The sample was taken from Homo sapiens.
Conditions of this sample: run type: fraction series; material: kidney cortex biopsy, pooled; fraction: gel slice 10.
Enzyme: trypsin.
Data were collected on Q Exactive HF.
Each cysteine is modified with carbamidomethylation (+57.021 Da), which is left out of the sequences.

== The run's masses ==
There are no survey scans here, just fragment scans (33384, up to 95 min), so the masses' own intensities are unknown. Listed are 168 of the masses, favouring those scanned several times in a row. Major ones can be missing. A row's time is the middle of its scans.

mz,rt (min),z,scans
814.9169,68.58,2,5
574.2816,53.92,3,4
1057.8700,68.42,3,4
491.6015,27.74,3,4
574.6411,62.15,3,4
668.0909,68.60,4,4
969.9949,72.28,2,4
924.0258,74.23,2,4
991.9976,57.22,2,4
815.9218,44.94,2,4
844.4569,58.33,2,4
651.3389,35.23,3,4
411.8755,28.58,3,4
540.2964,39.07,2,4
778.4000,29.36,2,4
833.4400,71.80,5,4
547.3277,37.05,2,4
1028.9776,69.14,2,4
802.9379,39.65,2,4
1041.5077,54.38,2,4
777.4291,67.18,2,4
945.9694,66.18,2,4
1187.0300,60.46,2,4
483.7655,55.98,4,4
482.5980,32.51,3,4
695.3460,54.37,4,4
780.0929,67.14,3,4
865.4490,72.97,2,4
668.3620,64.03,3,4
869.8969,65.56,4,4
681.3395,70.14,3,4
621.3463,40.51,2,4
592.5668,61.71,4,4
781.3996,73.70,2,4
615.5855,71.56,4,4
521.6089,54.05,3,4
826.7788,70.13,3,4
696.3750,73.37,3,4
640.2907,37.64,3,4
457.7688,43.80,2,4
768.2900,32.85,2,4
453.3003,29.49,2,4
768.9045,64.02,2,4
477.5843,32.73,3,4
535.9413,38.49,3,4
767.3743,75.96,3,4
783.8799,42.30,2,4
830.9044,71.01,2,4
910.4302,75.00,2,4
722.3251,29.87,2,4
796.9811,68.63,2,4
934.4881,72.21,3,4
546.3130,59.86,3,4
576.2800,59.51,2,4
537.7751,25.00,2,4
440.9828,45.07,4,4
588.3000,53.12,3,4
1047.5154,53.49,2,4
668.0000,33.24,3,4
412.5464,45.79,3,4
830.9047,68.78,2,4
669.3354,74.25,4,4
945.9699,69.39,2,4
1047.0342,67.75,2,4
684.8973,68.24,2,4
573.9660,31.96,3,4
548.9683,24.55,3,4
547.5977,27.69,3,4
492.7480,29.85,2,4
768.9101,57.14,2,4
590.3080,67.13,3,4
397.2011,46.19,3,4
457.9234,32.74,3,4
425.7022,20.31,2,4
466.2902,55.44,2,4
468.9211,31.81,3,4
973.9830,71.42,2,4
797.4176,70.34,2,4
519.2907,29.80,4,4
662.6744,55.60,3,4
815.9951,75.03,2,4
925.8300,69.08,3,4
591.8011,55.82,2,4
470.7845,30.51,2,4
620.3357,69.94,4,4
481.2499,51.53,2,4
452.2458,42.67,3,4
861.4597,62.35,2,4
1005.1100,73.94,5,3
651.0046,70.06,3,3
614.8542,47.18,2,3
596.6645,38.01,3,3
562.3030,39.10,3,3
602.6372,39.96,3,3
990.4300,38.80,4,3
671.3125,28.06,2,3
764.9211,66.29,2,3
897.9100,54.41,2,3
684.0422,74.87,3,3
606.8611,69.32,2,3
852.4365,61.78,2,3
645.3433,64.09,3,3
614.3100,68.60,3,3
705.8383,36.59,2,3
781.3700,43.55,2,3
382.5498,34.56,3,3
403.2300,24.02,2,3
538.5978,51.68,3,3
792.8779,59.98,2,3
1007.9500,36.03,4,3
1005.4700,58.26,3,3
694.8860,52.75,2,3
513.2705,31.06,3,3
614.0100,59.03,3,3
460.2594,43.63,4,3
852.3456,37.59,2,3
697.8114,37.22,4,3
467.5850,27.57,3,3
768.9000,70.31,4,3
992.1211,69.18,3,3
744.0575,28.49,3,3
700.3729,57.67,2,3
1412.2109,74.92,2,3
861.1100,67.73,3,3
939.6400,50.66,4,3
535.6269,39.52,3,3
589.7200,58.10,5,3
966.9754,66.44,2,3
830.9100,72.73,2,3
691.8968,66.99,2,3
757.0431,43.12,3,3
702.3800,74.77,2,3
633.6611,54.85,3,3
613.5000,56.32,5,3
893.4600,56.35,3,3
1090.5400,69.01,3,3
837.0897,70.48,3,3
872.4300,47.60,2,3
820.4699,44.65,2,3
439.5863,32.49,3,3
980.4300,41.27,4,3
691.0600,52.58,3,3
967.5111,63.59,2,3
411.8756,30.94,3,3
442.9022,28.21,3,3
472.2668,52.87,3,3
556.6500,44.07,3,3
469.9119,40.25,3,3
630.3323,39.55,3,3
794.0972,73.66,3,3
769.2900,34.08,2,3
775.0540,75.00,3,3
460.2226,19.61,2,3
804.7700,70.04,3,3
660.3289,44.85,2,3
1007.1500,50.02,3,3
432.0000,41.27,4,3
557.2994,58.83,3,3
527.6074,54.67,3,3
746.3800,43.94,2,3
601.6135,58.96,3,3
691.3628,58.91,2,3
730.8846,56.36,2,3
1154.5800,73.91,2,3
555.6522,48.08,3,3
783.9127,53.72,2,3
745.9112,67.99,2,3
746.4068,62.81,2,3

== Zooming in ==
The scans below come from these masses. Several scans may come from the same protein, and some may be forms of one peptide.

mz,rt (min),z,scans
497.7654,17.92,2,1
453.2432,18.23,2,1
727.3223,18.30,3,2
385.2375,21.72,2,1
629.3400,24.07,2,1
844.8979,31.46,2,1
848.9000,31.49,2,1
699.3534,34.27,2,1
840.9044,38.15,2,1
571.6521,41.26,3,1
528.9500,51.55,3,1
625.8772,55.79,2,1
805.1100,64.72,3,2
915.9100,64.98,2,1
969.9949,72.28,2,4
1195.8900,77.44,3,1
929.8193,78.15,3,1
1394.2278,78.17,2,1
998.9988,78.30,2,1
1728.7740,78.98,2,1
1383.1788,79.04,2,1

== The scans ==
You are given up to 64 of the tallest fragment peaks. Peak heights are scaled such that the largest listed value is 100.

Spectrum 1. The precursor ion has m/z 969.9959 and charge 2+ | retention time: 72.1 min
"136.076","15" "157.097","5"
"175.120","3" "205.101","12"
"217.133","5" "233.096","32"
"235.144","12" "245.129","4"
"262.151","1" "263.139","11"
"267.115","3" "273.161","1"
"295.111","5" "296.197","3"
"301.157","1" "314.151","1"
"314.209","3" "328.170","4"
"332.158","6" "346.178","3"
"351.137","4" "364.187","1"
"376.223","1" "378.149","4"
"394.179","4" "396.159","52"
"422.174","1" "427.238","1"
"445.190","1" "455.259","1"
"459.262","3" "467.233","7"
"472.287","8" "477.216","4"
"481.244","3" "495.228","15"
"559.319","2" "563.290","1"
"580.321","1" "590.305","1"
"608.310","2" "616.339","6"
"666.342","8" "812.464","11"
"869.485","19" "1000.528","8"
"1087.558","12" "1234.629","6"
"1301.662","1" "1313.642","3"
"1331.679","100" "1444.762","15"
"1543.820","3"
Best hit: TMYVLPFSMGPVGSPLSR
Reliability: 99%
Matched peaks:
y13+: 1331.68
b3+: 396.16
b2+: 233.10
y9+: 869.49
b4+: 495.23
y14+: 1444.76
immonium Y: 136.08
y11+: 1087.56
YV-CO internal: 235.14
a2+: 205.10
YV internal: 263.14
y8+: 812.46
y10+: 1000.53
y13++: 666.34
y4+: 472.29
a4+: 467.23
y6+: 616.34
PFS internal: 332.16
y12+: 1234.63
PF-CO internal: 217.13
MY internal: 295.11
VG internal: 157.10
PF internal: 245.13
MYV internal: 394.18
b3-H2O+: 378.15
b4-H2O+: 477.22
y1+: 175.12
y15+: 1543.82
MY-CO internal: 267.12
y5+: 559.32
b5+: 608.31
b5-H2O+: 590.31
PFS-H2O internal: 314.15
y2+: 262.15
y4-NH3+: 455.26
YVL internal: 376.22

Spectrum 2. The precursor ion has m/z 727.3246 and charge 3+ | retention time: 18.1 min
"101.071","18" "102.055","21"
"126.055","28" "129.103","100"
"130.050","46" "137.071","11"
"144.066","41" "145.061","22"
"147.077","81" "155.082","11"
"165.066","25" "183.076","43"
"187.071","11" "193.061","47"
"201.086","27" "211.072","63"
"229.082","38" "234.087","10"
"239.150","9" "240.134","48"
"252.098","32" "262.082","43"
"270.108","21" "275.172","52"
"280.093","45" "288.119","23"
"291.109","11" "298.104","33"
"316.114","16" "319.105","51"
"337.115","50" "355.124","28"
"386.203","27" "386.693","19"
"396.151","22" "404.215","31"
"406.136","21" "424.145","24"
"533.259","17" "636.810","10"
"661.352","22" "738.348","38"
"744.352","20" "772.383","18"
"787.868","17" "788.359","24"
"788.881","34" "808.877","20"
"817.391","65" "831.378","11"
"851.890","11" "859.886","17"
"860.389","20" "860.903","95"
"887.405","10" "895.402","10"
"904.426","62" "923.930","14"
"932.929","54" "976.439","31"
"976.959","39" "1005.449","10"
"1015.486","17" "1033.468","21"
Best hit: [Delta:H(2)C(2)]-DSSGWSSSKDKDAYSSFGSR
Reliability: 35%
Runners-up: something unlisted [65%]
Matched peaks:
b2-H2O+: 211.07
y16++: 904.43
y17++: 932.93
b2+: 229.08
b3-H2O+: 298.10
y18++: 976.44
b4-H2O+: 355.12
a2+: 201.09
a3+: 288.12
b3+: 316.11
y17-H2O++: 923.93

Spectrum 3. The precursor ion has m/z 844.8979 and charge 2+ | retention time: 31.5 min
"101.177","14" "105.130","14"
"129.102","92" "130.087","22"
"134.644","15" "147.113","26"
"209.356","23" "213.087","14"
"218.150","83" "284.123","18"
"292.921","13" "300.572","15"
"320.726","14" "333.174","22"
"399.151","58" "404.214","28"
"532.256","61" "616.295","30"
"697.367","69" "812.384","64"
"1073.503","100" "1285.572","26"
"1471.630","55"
Best hit: SYYGSSYHIINADAK
Reliability: 90%
Matched peaks:
y1-H2O+: 129.10
y2+: 218.15
b13+: 1471.63
y4+: 404.21
y1+: 147.11
b11+: 1285.57
y3+: 333.17
y1-NH3+: 130.09

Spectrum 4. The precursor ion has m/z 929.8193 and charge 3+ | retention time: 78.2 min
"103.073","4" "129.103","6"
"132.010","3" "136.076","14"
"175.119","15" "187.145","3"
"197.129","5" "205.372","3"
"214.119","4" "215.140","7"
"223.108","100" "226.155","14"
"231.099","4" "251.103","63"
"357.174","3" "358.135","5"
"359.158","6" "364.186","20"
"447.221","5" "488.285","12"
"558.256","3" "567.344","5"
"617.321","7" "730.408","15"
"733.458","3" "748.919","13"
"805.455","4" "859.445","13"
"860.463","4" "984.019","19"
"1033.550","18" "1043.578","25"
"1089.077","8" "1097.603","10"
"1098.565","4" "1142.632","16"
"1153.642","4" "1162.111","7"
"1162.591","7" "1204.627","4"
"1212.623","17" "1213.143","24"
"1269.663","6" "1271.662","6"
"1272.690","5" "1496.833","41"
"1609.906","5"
Best hit: SYLTEQVNQDLPKEVLAELEALER
Reliability: 99%
Matched peaks:
a2+: 223.11
b2+: 251.10
y13+: 1496.83
y9+: 1043.58
b3+: 364.19
y17++: 984.02
y18++: 1033.55
y21++: 1212.62
y10+: 1142.63
y6+: 730.41
y1+: 175.12
PK internal: 226.16
immonium Y: 136.08
y7+: 859.45
y13++: 748.92
y4+: 488.29
y19++: 1097.60
y19-NH3++: 1089.08
LT internal: 215.14
y5+: 617.32
y20++: 1162.11
TEQ internal: 359.16
y11+: 1271.66
b4-H2O+: 447.22
y14+: 1609.91
LT-H2O internal: 197.13
NQD internal: 358.14
y14++: 805.46
TE internal: 231.10
VN internal: 214.12
EQV internal: 357.17
LT-CO internal: 187.15

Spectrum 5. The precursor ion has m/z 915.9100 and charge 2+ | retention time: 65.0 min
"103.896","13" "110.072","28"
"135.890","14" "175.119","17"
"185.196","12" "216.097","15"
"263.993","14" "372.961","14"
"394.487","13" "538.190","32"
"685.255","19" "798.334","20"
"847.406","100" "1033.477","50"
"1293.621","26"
Best hit: [Formyl]-DEAGHFLWPGFGENAR
Reliability: 35%
Runners-up: something unlisted [65%]
Matched peaks:
y8+: 847.41
y9+: 1033.48
b5+: 538.19
immonium H: 110.07
y11+: 1293.62
b7+: 798.33
b6+: 685.26
y1+: 175.12

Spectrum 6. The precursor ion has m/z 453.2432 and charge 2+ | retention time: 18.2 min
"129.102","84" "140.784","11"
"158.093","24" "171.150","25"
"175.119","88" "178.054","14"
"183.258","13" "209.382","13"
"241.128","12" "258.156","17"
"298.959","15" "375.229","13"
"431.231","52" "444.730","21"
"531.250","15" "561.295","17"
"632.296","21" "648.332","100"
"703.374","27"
Best hit: TRSGETVR
Reliability: 99%
Matched peaks:
y6+: 648.33
y1+: 175.12
y1-NH3+: 158.09
prec-NH3++: 444.73
b6+: 632.30
y5+: 561.30
b2+: 258.16
b5+: 531.25
y3+: 375.23
b2-NH3+: 241.13

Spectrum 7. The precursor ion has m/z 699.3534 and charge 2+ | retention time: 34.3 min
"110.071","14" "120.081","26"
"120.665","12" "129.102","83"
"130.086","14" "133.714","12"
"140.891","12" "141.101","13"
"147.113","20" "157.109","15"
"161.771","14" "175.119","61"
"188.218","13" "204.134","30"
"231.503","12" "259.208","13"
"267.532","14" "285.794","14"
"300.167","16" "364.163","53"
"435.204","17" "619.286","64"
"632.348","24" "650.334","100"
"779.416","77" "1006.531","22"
Best hit: RYVAAAFPSACGK
Reliability: 99%
Matched peaks:
y1-H2O+: 129.10
b7+: 779.42
y6+: 619.29
y3+: 364.16
y2+: 204.13
immonium F: 120.08
b6+: 632.35
y1+: 147.11
y4+: 435.20
y1-NH3+: 130.09

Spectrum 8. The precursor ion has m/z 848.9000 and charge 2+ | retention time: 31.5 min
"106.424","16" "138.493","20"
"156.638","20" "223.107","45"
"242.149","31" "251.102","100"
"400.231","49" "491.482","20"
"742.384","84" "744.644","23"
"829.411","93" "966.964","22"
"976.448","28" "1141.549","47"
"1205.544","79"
Best hit: SYLQTQM[Oxidation]SPGSTPQR
Reliability: 90%
Matched peaks:
b2+: 251.10
y8+: 829.41
y7+: 742.38
y11+: 1205.54
y3+: 400.23
y11-CH4SO+: 1141.55
a2+: 223.11
LQ internal: 242.15
y9+: 976.45

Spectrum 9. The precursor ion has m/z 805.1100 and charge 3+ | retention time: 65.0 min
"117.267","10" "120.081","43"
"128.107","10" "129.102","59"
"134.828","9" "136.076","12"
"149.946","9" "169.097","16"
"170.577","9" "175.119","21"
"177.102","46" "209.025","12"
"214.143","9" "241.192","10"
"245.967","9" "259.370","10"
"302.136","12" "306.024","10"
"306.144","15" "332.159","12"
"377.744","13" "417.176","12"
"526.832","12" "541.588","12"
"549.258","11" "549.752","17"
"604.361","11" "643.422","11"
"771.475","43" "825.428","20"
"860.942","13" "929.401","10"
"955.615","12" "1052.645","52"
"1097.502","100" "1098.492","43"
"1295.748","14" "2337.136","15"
Best hit: GFTEALEKLENEPAIQQVLKR
Reliability: 90%
Matched peaks:
y9+: 1052.65
a2+: 177.10
y6+: 771.48
immonium F: 120.08
y1+: 175.12
b3+: 306.14
y11+: 1295.75
y9++: 526.83
TEA internal: 302.14
b4-H2O+: 417.18
y8+: 955.62
y5+: 643.42

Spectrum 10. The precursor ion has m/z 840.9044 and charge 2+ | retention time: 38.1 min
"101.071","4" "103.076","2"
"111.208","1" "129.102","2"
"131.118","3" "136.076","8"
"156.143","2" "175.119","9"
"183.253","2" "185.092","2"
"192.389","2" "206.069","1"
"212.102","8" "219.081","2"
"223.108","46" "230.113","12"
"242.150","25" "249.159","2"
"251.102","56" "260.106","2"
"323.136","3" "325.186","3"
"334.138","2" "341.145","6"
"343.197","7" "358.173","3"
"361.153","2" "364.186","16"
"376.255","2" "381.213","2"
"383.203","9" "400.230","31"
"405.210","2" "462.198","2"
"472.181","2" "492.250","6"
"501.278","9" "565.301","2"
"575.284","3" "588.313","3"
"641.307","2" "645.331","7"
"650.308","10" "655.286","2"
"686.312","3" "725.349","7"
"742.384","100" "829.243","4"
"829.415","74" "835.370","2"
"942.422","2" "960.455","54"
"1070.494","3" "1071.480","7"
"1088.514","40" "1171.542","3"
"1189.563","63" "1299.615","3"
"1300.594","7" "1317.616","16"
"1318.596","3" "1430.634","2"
Against scan 8, the neutral mass is about 15.99 Da lighter. Shared peaks include scan 8's b2+, y3+, y7+ and y8+. Moved by the same mass: scan 8's y9+ to 960.46, y11+ to 1189.56.
Best hit: SYLQTQMSPGSTPQR
Reliability: 99%
Matched peaks:
y7+: 742.38
y8+: 829.42
y11+: 1189.56
b2+: 251.10
y9+: 960.46
a2+: 223.11
y10+: 1088.51
y3+: 400.23
LQ internal: 242.15
b3+: 364.19
y12+: 1317.62
QT internal: 230.11
y12-H2O++: 650.31
y3-NH3+: 383.20
y1+: 175.12
y4+: 501.28
immonium Y: 136.08
QT-H2O internal: 212.10
y6+: 645.33
LQT internal: 343.20
y12-NH3+: 1300.59
y10-NH3+: 1071.48
b4+: 492.25
immonium Q: 101.07
QTQ internal: 358.17
y12-H2O+: 1299.62
y11-H2O+: 1171.54
y10-H2O+: 1070.49
b5-H2O+: 575.28
LQT-H2O internal: 325.19
y5+: 588.31
TQM internal: 361.15
QM internal: 260.11
YLQ internal: 405.21
MS internal: 219.08
b7-NH3+: 835.37
SP internal: 185.09

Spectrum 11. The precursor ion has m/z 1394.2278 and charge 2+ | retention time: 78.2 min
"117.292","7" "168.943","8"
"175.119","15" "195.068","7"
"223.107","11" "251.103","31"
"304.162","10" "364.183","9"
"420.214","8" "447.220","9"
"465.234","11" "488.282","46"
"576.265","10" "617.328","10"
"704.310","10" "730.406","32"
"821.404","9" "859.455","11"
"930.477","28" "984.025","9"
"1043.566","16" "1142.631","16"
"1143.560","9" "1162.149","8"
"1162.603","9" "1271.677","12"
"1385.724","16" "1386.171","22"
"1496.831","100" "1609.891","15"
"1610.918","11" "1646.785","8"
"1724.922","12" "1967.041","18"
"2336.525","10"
Same neutral mass as scan 4, at another charge and at about the same time. Recurring here: that scan's y6+, y7+, y9+, y10+, y11+, y13+, y14+ and y17++.
Best hit: SYLTEQVNQDLPKEVLAELEALER
Reliability: 99%
Matched peaks:
y13+: 1496.83
y4+: 488.28
y6+: 730.41
b2+: 251.10
y8+: 930.48
y17+: 1967.04
y10+: 1142.63
y9+: 1043.57
prec-NH3++: 1385.72
y14+: 1609.89
y1+: 175.12
y11+: 1271.68
y15+: 1724.92
y7+: 859.46
b4+: 465.23
a2+: 223.11
b5-H2O+: 576.27
y5+: 617.33
y2+: 304.16
b4-H2O+: 447.22
y17++: 984.03
b7+: 821.40
b3+: 364.18

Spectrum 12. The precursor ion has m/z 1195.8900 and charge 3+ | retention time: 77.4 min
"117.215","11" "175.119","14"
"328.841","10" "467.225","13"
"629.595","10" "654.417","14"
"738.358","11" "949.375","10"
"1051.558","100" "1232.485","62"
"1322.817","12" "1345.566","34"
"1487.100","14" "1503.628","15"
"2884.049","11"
Best hit: KDAILLTDAFDFTDQCLNSALGCYDGNVYER at M+1
Reliability: 55%
Runners-up: something unlisted [45%]
Matched peaks:
y10+: 1232.49
y11+: 1345.57
y13+: 1503.63
b6+: 654.42
y1+: 175.12
y3+: 467.23

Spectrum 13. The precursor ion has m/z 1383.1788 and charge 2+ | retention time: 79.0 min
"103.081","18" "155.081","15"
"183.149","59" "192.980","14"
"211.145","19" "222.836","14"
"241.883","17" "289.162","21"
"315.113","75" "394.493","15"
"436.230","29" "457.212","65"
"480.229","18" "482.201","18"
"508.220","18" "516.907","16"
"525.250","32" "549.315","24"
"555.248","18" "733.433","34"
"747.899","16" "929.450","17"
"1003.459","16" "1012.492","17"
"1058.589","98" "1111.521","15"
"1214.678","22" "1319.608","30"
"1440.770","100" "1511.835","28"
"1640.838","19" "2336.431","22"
Best hit: [Delta:H(2)C(2)]-QCPIMDPAWEAPEGVPIDAIIFGGR
Reliability: 90%
Matched peaks:
y14+: 1440.77
y10+: 1058.59
b2+: 315.11
PIMD internal: 457.21
PI-CO internal: 183.15
y7+: 733.43
b4+: 525.25
y4+: 436.23
y15+: 1511.84
y5+: 549.32
y12+: 1214.68
y3+: 289.16
PI internal: 211.15
y16+: 1640.84
b4-NH3+: 508.22
y15-NH3++: 747.90
b1+: 155.08

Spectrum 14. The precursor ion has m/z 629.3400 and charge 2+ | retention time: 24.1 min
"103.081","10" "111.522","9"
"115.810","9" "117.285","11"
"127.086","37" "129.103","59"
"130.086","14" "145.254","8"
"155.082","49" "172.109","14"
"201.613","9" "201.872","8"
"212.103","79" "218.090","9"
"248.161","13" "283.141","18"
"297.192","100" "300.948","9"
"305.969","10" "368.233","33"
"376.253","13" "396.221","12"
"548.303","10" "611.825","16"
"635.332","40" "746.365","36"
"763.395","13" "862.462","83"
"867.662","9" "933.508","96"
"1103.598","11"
Best hit: GPGLAVQSGDKTK
Reliability: 90%
Matched peaks:
y9+: 933.51
y8+: 862.46
b3+: 212.10
y1-H2O+: 129.10
b2+: 155.08
y6+: 635.33
a2+: 127.09
y7-NH3+: 746.37
y1-NH3+: 130.09
y3+: 376.25
y2+: 248.16
y7+: 763.40
b5+: 396.22
y11+: 1103.60
y5+: 548.30

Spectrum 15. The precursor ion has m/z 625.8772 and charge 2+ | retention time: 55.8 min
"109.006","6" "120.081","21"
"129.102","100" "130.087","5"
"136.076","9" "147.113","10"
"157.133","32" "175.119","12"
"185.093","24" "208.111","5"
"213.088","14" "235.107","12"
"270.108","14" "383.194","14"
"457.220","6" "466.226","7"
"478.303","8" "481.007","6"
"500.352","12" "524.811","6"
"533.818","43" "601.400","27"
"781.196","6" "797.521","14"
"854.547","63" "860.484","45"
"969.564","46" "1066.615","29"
Best hit: ALPDGPVTIVIR
Reliability: 99%
Matched peaks:
y8+: 854.55
y9+: 969.56
y10++: 533.82
a2+: 157.13
y10+: 1066.62
y5+: 601.40
PD-CO internal: 185.09
PDG internal: 270.11
PD internal: 213.09
y7+: 797.52
y4+: 500.35
y1+: 175.12
PDGPV internal: 466.23
y10-H2O++: 524.81

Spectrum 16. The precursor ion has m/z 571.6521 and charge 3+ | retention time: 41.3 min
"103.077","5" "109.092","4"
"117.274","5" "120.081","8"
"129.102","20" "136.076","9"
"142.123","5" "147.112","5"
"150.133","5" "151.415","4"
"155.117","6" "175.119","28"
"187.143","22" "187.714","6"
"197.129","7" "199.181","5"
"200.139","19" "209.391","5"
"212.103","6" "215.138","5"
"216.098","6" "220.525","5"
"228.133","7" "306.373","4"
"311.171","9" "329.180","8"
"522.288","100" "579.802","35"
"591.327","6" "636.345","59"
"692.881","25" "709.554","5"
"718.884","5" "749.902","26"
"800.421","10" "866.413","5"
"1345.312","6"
Best hit: LTNILDGGAQNTALRR
Reliability: 90%
Matched peaks:
y10++: 522.29
y12++: 636.35
y11++: 579.80
y1+: 175.12
y14++: 749.90
y13++: 692.88
a2+: 187.14
NI-CO internal: 200.14
y15++: 800.42
b3-H2O+: 311.17
b3+: 329.18
NI internal: 228.13
b2-H2O+: 197.13
TN internal: 216.10
b2+: 215.14

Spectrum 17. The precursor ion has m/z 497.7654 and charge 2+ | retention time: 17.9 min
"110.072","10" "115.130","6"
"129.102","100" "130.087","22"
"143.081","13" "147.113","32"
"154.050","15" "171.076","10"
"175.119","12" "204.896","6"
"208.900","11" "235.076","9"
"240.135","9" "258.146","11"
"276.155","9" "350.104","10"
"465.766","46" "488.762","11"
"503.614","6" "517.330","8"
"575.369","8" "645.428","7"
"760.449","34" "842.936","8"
Best hit: SM[Oxidation]DKLKEK
Reliability: 99%
Matched peaks:
y1-H2O+: 129.10
prec-CH4SO++: 465.77
y6+: 760.45
y1+: 147.11
y1-NH3+: 130.09
y2-H2O+: 258.15
prec-H2O++: 488.76
b3+: 350.10
b2-CH4SO+: 171.08
y2+: 276.16
b2+: 235.08
y4+: 517.33
y5+: 645.43

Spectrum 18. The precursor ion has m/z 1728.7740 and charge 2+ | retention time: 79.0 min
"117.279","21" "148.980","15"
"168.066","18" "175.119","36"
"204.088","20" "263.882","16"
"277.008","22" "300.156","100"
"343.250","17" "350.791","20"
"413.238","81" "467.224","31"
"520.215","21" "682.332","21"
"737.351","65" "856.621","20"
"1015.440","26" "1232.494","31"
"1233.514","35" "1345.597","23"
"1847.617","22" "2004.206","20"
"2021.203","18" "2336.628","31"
Best hit: DAILLTDAFDFTDQCLNSALGCYDGNVYER
Reliability: 90%
Matched peaks:
b3+: 300.16
b4+: 413.24
y6+: 737.35
y1+: 175.12
y3+: 467.22
y10+: 1232.49
y8+: 1015.44
y11+: 1345.60

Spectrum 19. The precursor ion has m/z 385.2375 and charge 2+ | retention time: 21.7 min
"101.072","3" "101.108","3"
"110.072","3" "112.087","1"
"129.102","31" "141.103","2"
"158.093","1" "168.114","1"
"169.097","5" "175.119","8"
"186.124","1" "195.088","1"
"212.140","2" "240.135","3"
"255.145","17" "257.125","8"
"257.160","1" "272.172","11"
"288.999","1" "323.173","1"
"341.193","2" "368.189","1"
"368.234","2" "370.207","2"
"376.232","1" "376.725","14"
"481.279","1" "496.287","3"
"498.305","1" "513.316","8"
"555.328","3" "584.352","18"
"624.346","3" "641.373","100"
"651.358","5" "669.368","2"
Best hit: KGAQLPR
Reliability: 99%
Matched peaks:
y6+: 641.37
y5+: 584.35
y2-NH3+: 255.15
prec-NH3++: 376.73
y2+: 272.17
y4+: 513.32
y1+: 175.12
GAQ internal: 257.13
b2-NH3+: 169.10
immonium Q: 101.07
y6-NH3+: 624.35
b3-NH3+: 240.14
y4-NH3+: 496.29
a1+: 101.11
y3-NH3+: 368.23
GAQL internal: 370.21
y1-NH3+: 158.09
b3+: 257.16
b2+: 186.12
prec-H2O++: 376.23
b5-NH3+: 481.28
b2-H2O+: 168.11
b4-NH3+: 368.19
immonium R-NH3: 112.09
b5+: 498.31

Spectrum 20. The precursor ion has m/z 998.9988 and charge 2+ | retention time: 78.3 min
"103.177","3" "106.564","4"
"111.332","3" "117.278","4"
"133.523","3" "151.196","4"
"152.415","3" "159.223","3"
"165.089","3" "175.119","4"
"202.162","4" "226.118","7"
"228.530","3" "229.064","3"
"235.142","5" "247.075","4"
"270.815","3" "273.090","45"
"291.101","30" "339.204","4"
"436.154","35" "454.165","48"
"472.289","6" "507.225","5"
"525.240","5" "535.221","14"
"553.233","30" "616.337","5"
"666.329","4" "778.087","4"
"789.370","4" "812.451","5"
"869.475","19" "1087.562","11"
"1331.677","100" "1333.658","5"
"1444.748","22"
Relative to scan 1, the neutral mass is about 58.01 Da heavier. Shared peaks include that scan's y1+, y4+, y6+, y8+, y9+, y11+, y13+ and y14+. Moved by the same mass: that scan's b2+ to 291.10, b3+ to 454.17, b4+ to 553.23, b5+ to 666.33.
Best hit: [Acetyl]-TM[Oxidation]YVLPFSMGPVGSPLSR
Reliability: 90%
Matched peaks:
y13+: 1331.68
b3+: 454.17
b2-H2O+: 273.09
b3-H2O+: 436.15
b4+: 553.23
b2+: 291.10
y14+: 1444.75
y9+: 869.48
b4-H2O+: 535.22
y11+: 1087.56
y4+: 472.29
y6+: 616.34
a4+: 525.24
y8+: 812.45
b5+: 666.33
y1+: 175.12

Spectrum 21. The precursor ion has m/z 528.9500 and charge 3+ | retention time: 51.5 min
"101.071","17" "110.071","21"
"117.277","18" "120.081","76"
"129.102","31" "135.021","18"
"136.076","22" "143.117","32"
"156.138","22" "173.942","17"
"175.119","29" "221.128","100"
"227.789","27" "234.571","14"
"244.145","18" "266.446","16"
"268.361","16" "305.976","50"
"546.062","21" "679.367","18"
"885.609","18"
Best hit: no reliable match

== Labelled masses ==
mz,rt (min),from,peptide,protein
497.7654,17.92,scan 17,SM[Oxidation]DKLKEK,RARS1
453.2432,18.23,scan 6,TRSGETVR,RARS1
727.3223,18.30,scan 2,[Delta:H(2)C(2)]-DSSGWSSSKDKDAYSSFGSR (only a guess),"DDX3X, if the peptide is right"
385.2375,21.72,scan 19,KGAQLPR,PCK2
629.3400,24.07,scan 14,GPGLAVQSGDKTK,RBM14
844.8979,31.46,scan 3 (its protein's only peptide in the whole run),SYYGSSYHIINADAK,KCNJ16 (rests on one peptide)
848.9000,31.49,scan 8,SYLQTQM[Oxidation]SPGSTPQR,ACOX2
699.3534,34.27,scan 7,RYVAAAFPSACGK,PCK2
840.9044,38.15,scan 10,SYLQTQMSPGSTPQR,ACOX2
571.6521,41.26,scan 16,LTNILDGGAQNTALRR,ACOX2
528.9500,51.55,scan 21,unassigned,-
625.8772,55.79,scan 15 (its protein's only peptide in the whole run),ALPDGPVTIVIR,IL16 (rests on one peptide)
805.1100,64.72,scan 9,GFTEALEKLENEPAIQQVLKR,ACOX2
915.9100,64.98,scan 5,[Formyl]-DEAGHFLWPGFGENAR (only a guess),"PCK2, if the peptide is right"
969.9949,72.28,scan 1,TMYVLPFSMGPVGSPLSR,PCK2
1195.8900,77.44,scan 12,KDAILLTDAFDFTDQCLNSALGCYDGNVYER at M+1 (uncertain),"ACOX2, if the peptide is right"
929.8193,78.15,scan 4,SYLTEQVNQDLPKEVLAELEALER,PCK2
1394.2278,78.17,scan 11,SYLTEQVNQDLPKEVLAELEALER,PCK2
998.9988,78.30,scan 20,[Acetyl]-TM[Oxidation]YVLPFSMGPVGSPLSR,PCK2
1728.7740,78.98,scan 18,DAILLTDAFDFTDQCLNSALGCYDGNVYER,ACOX2
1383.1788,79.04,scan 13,[Delta:H(2)C(2)]-QCPIMDPAWEAPEGVPIDAIIFGGR,PCK2

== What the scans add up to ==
- Scans 1, 4, 7, 11, 13, 19 and 20: 5 peptides of Phosphoenolpyruvate carboxykinase [GTP], mitochondrial (PCK2, Q16822). These scans cover residues 156-173, 296-308, 430-454, 522-528 and 612-635 of its 640 residues. Scan 5 may belong here too.
- Scans 6 and 17: 2 peptides of Arginine--tRNA ligase, cytoplasmic (RARS1, P54136). These scans cover residues 454-461 and 473-480 of its 660 residues.
- Scans 8, 9, 10, 16 and 18: 4 peptides of Peroxisomal acyl-coenzyme A oxidase 2 (ACOX2, Q99424). These scans cover residues 36-51, 454-468, 554-574 and 619-648 of its 681 residues. Scan 12 may belong here too.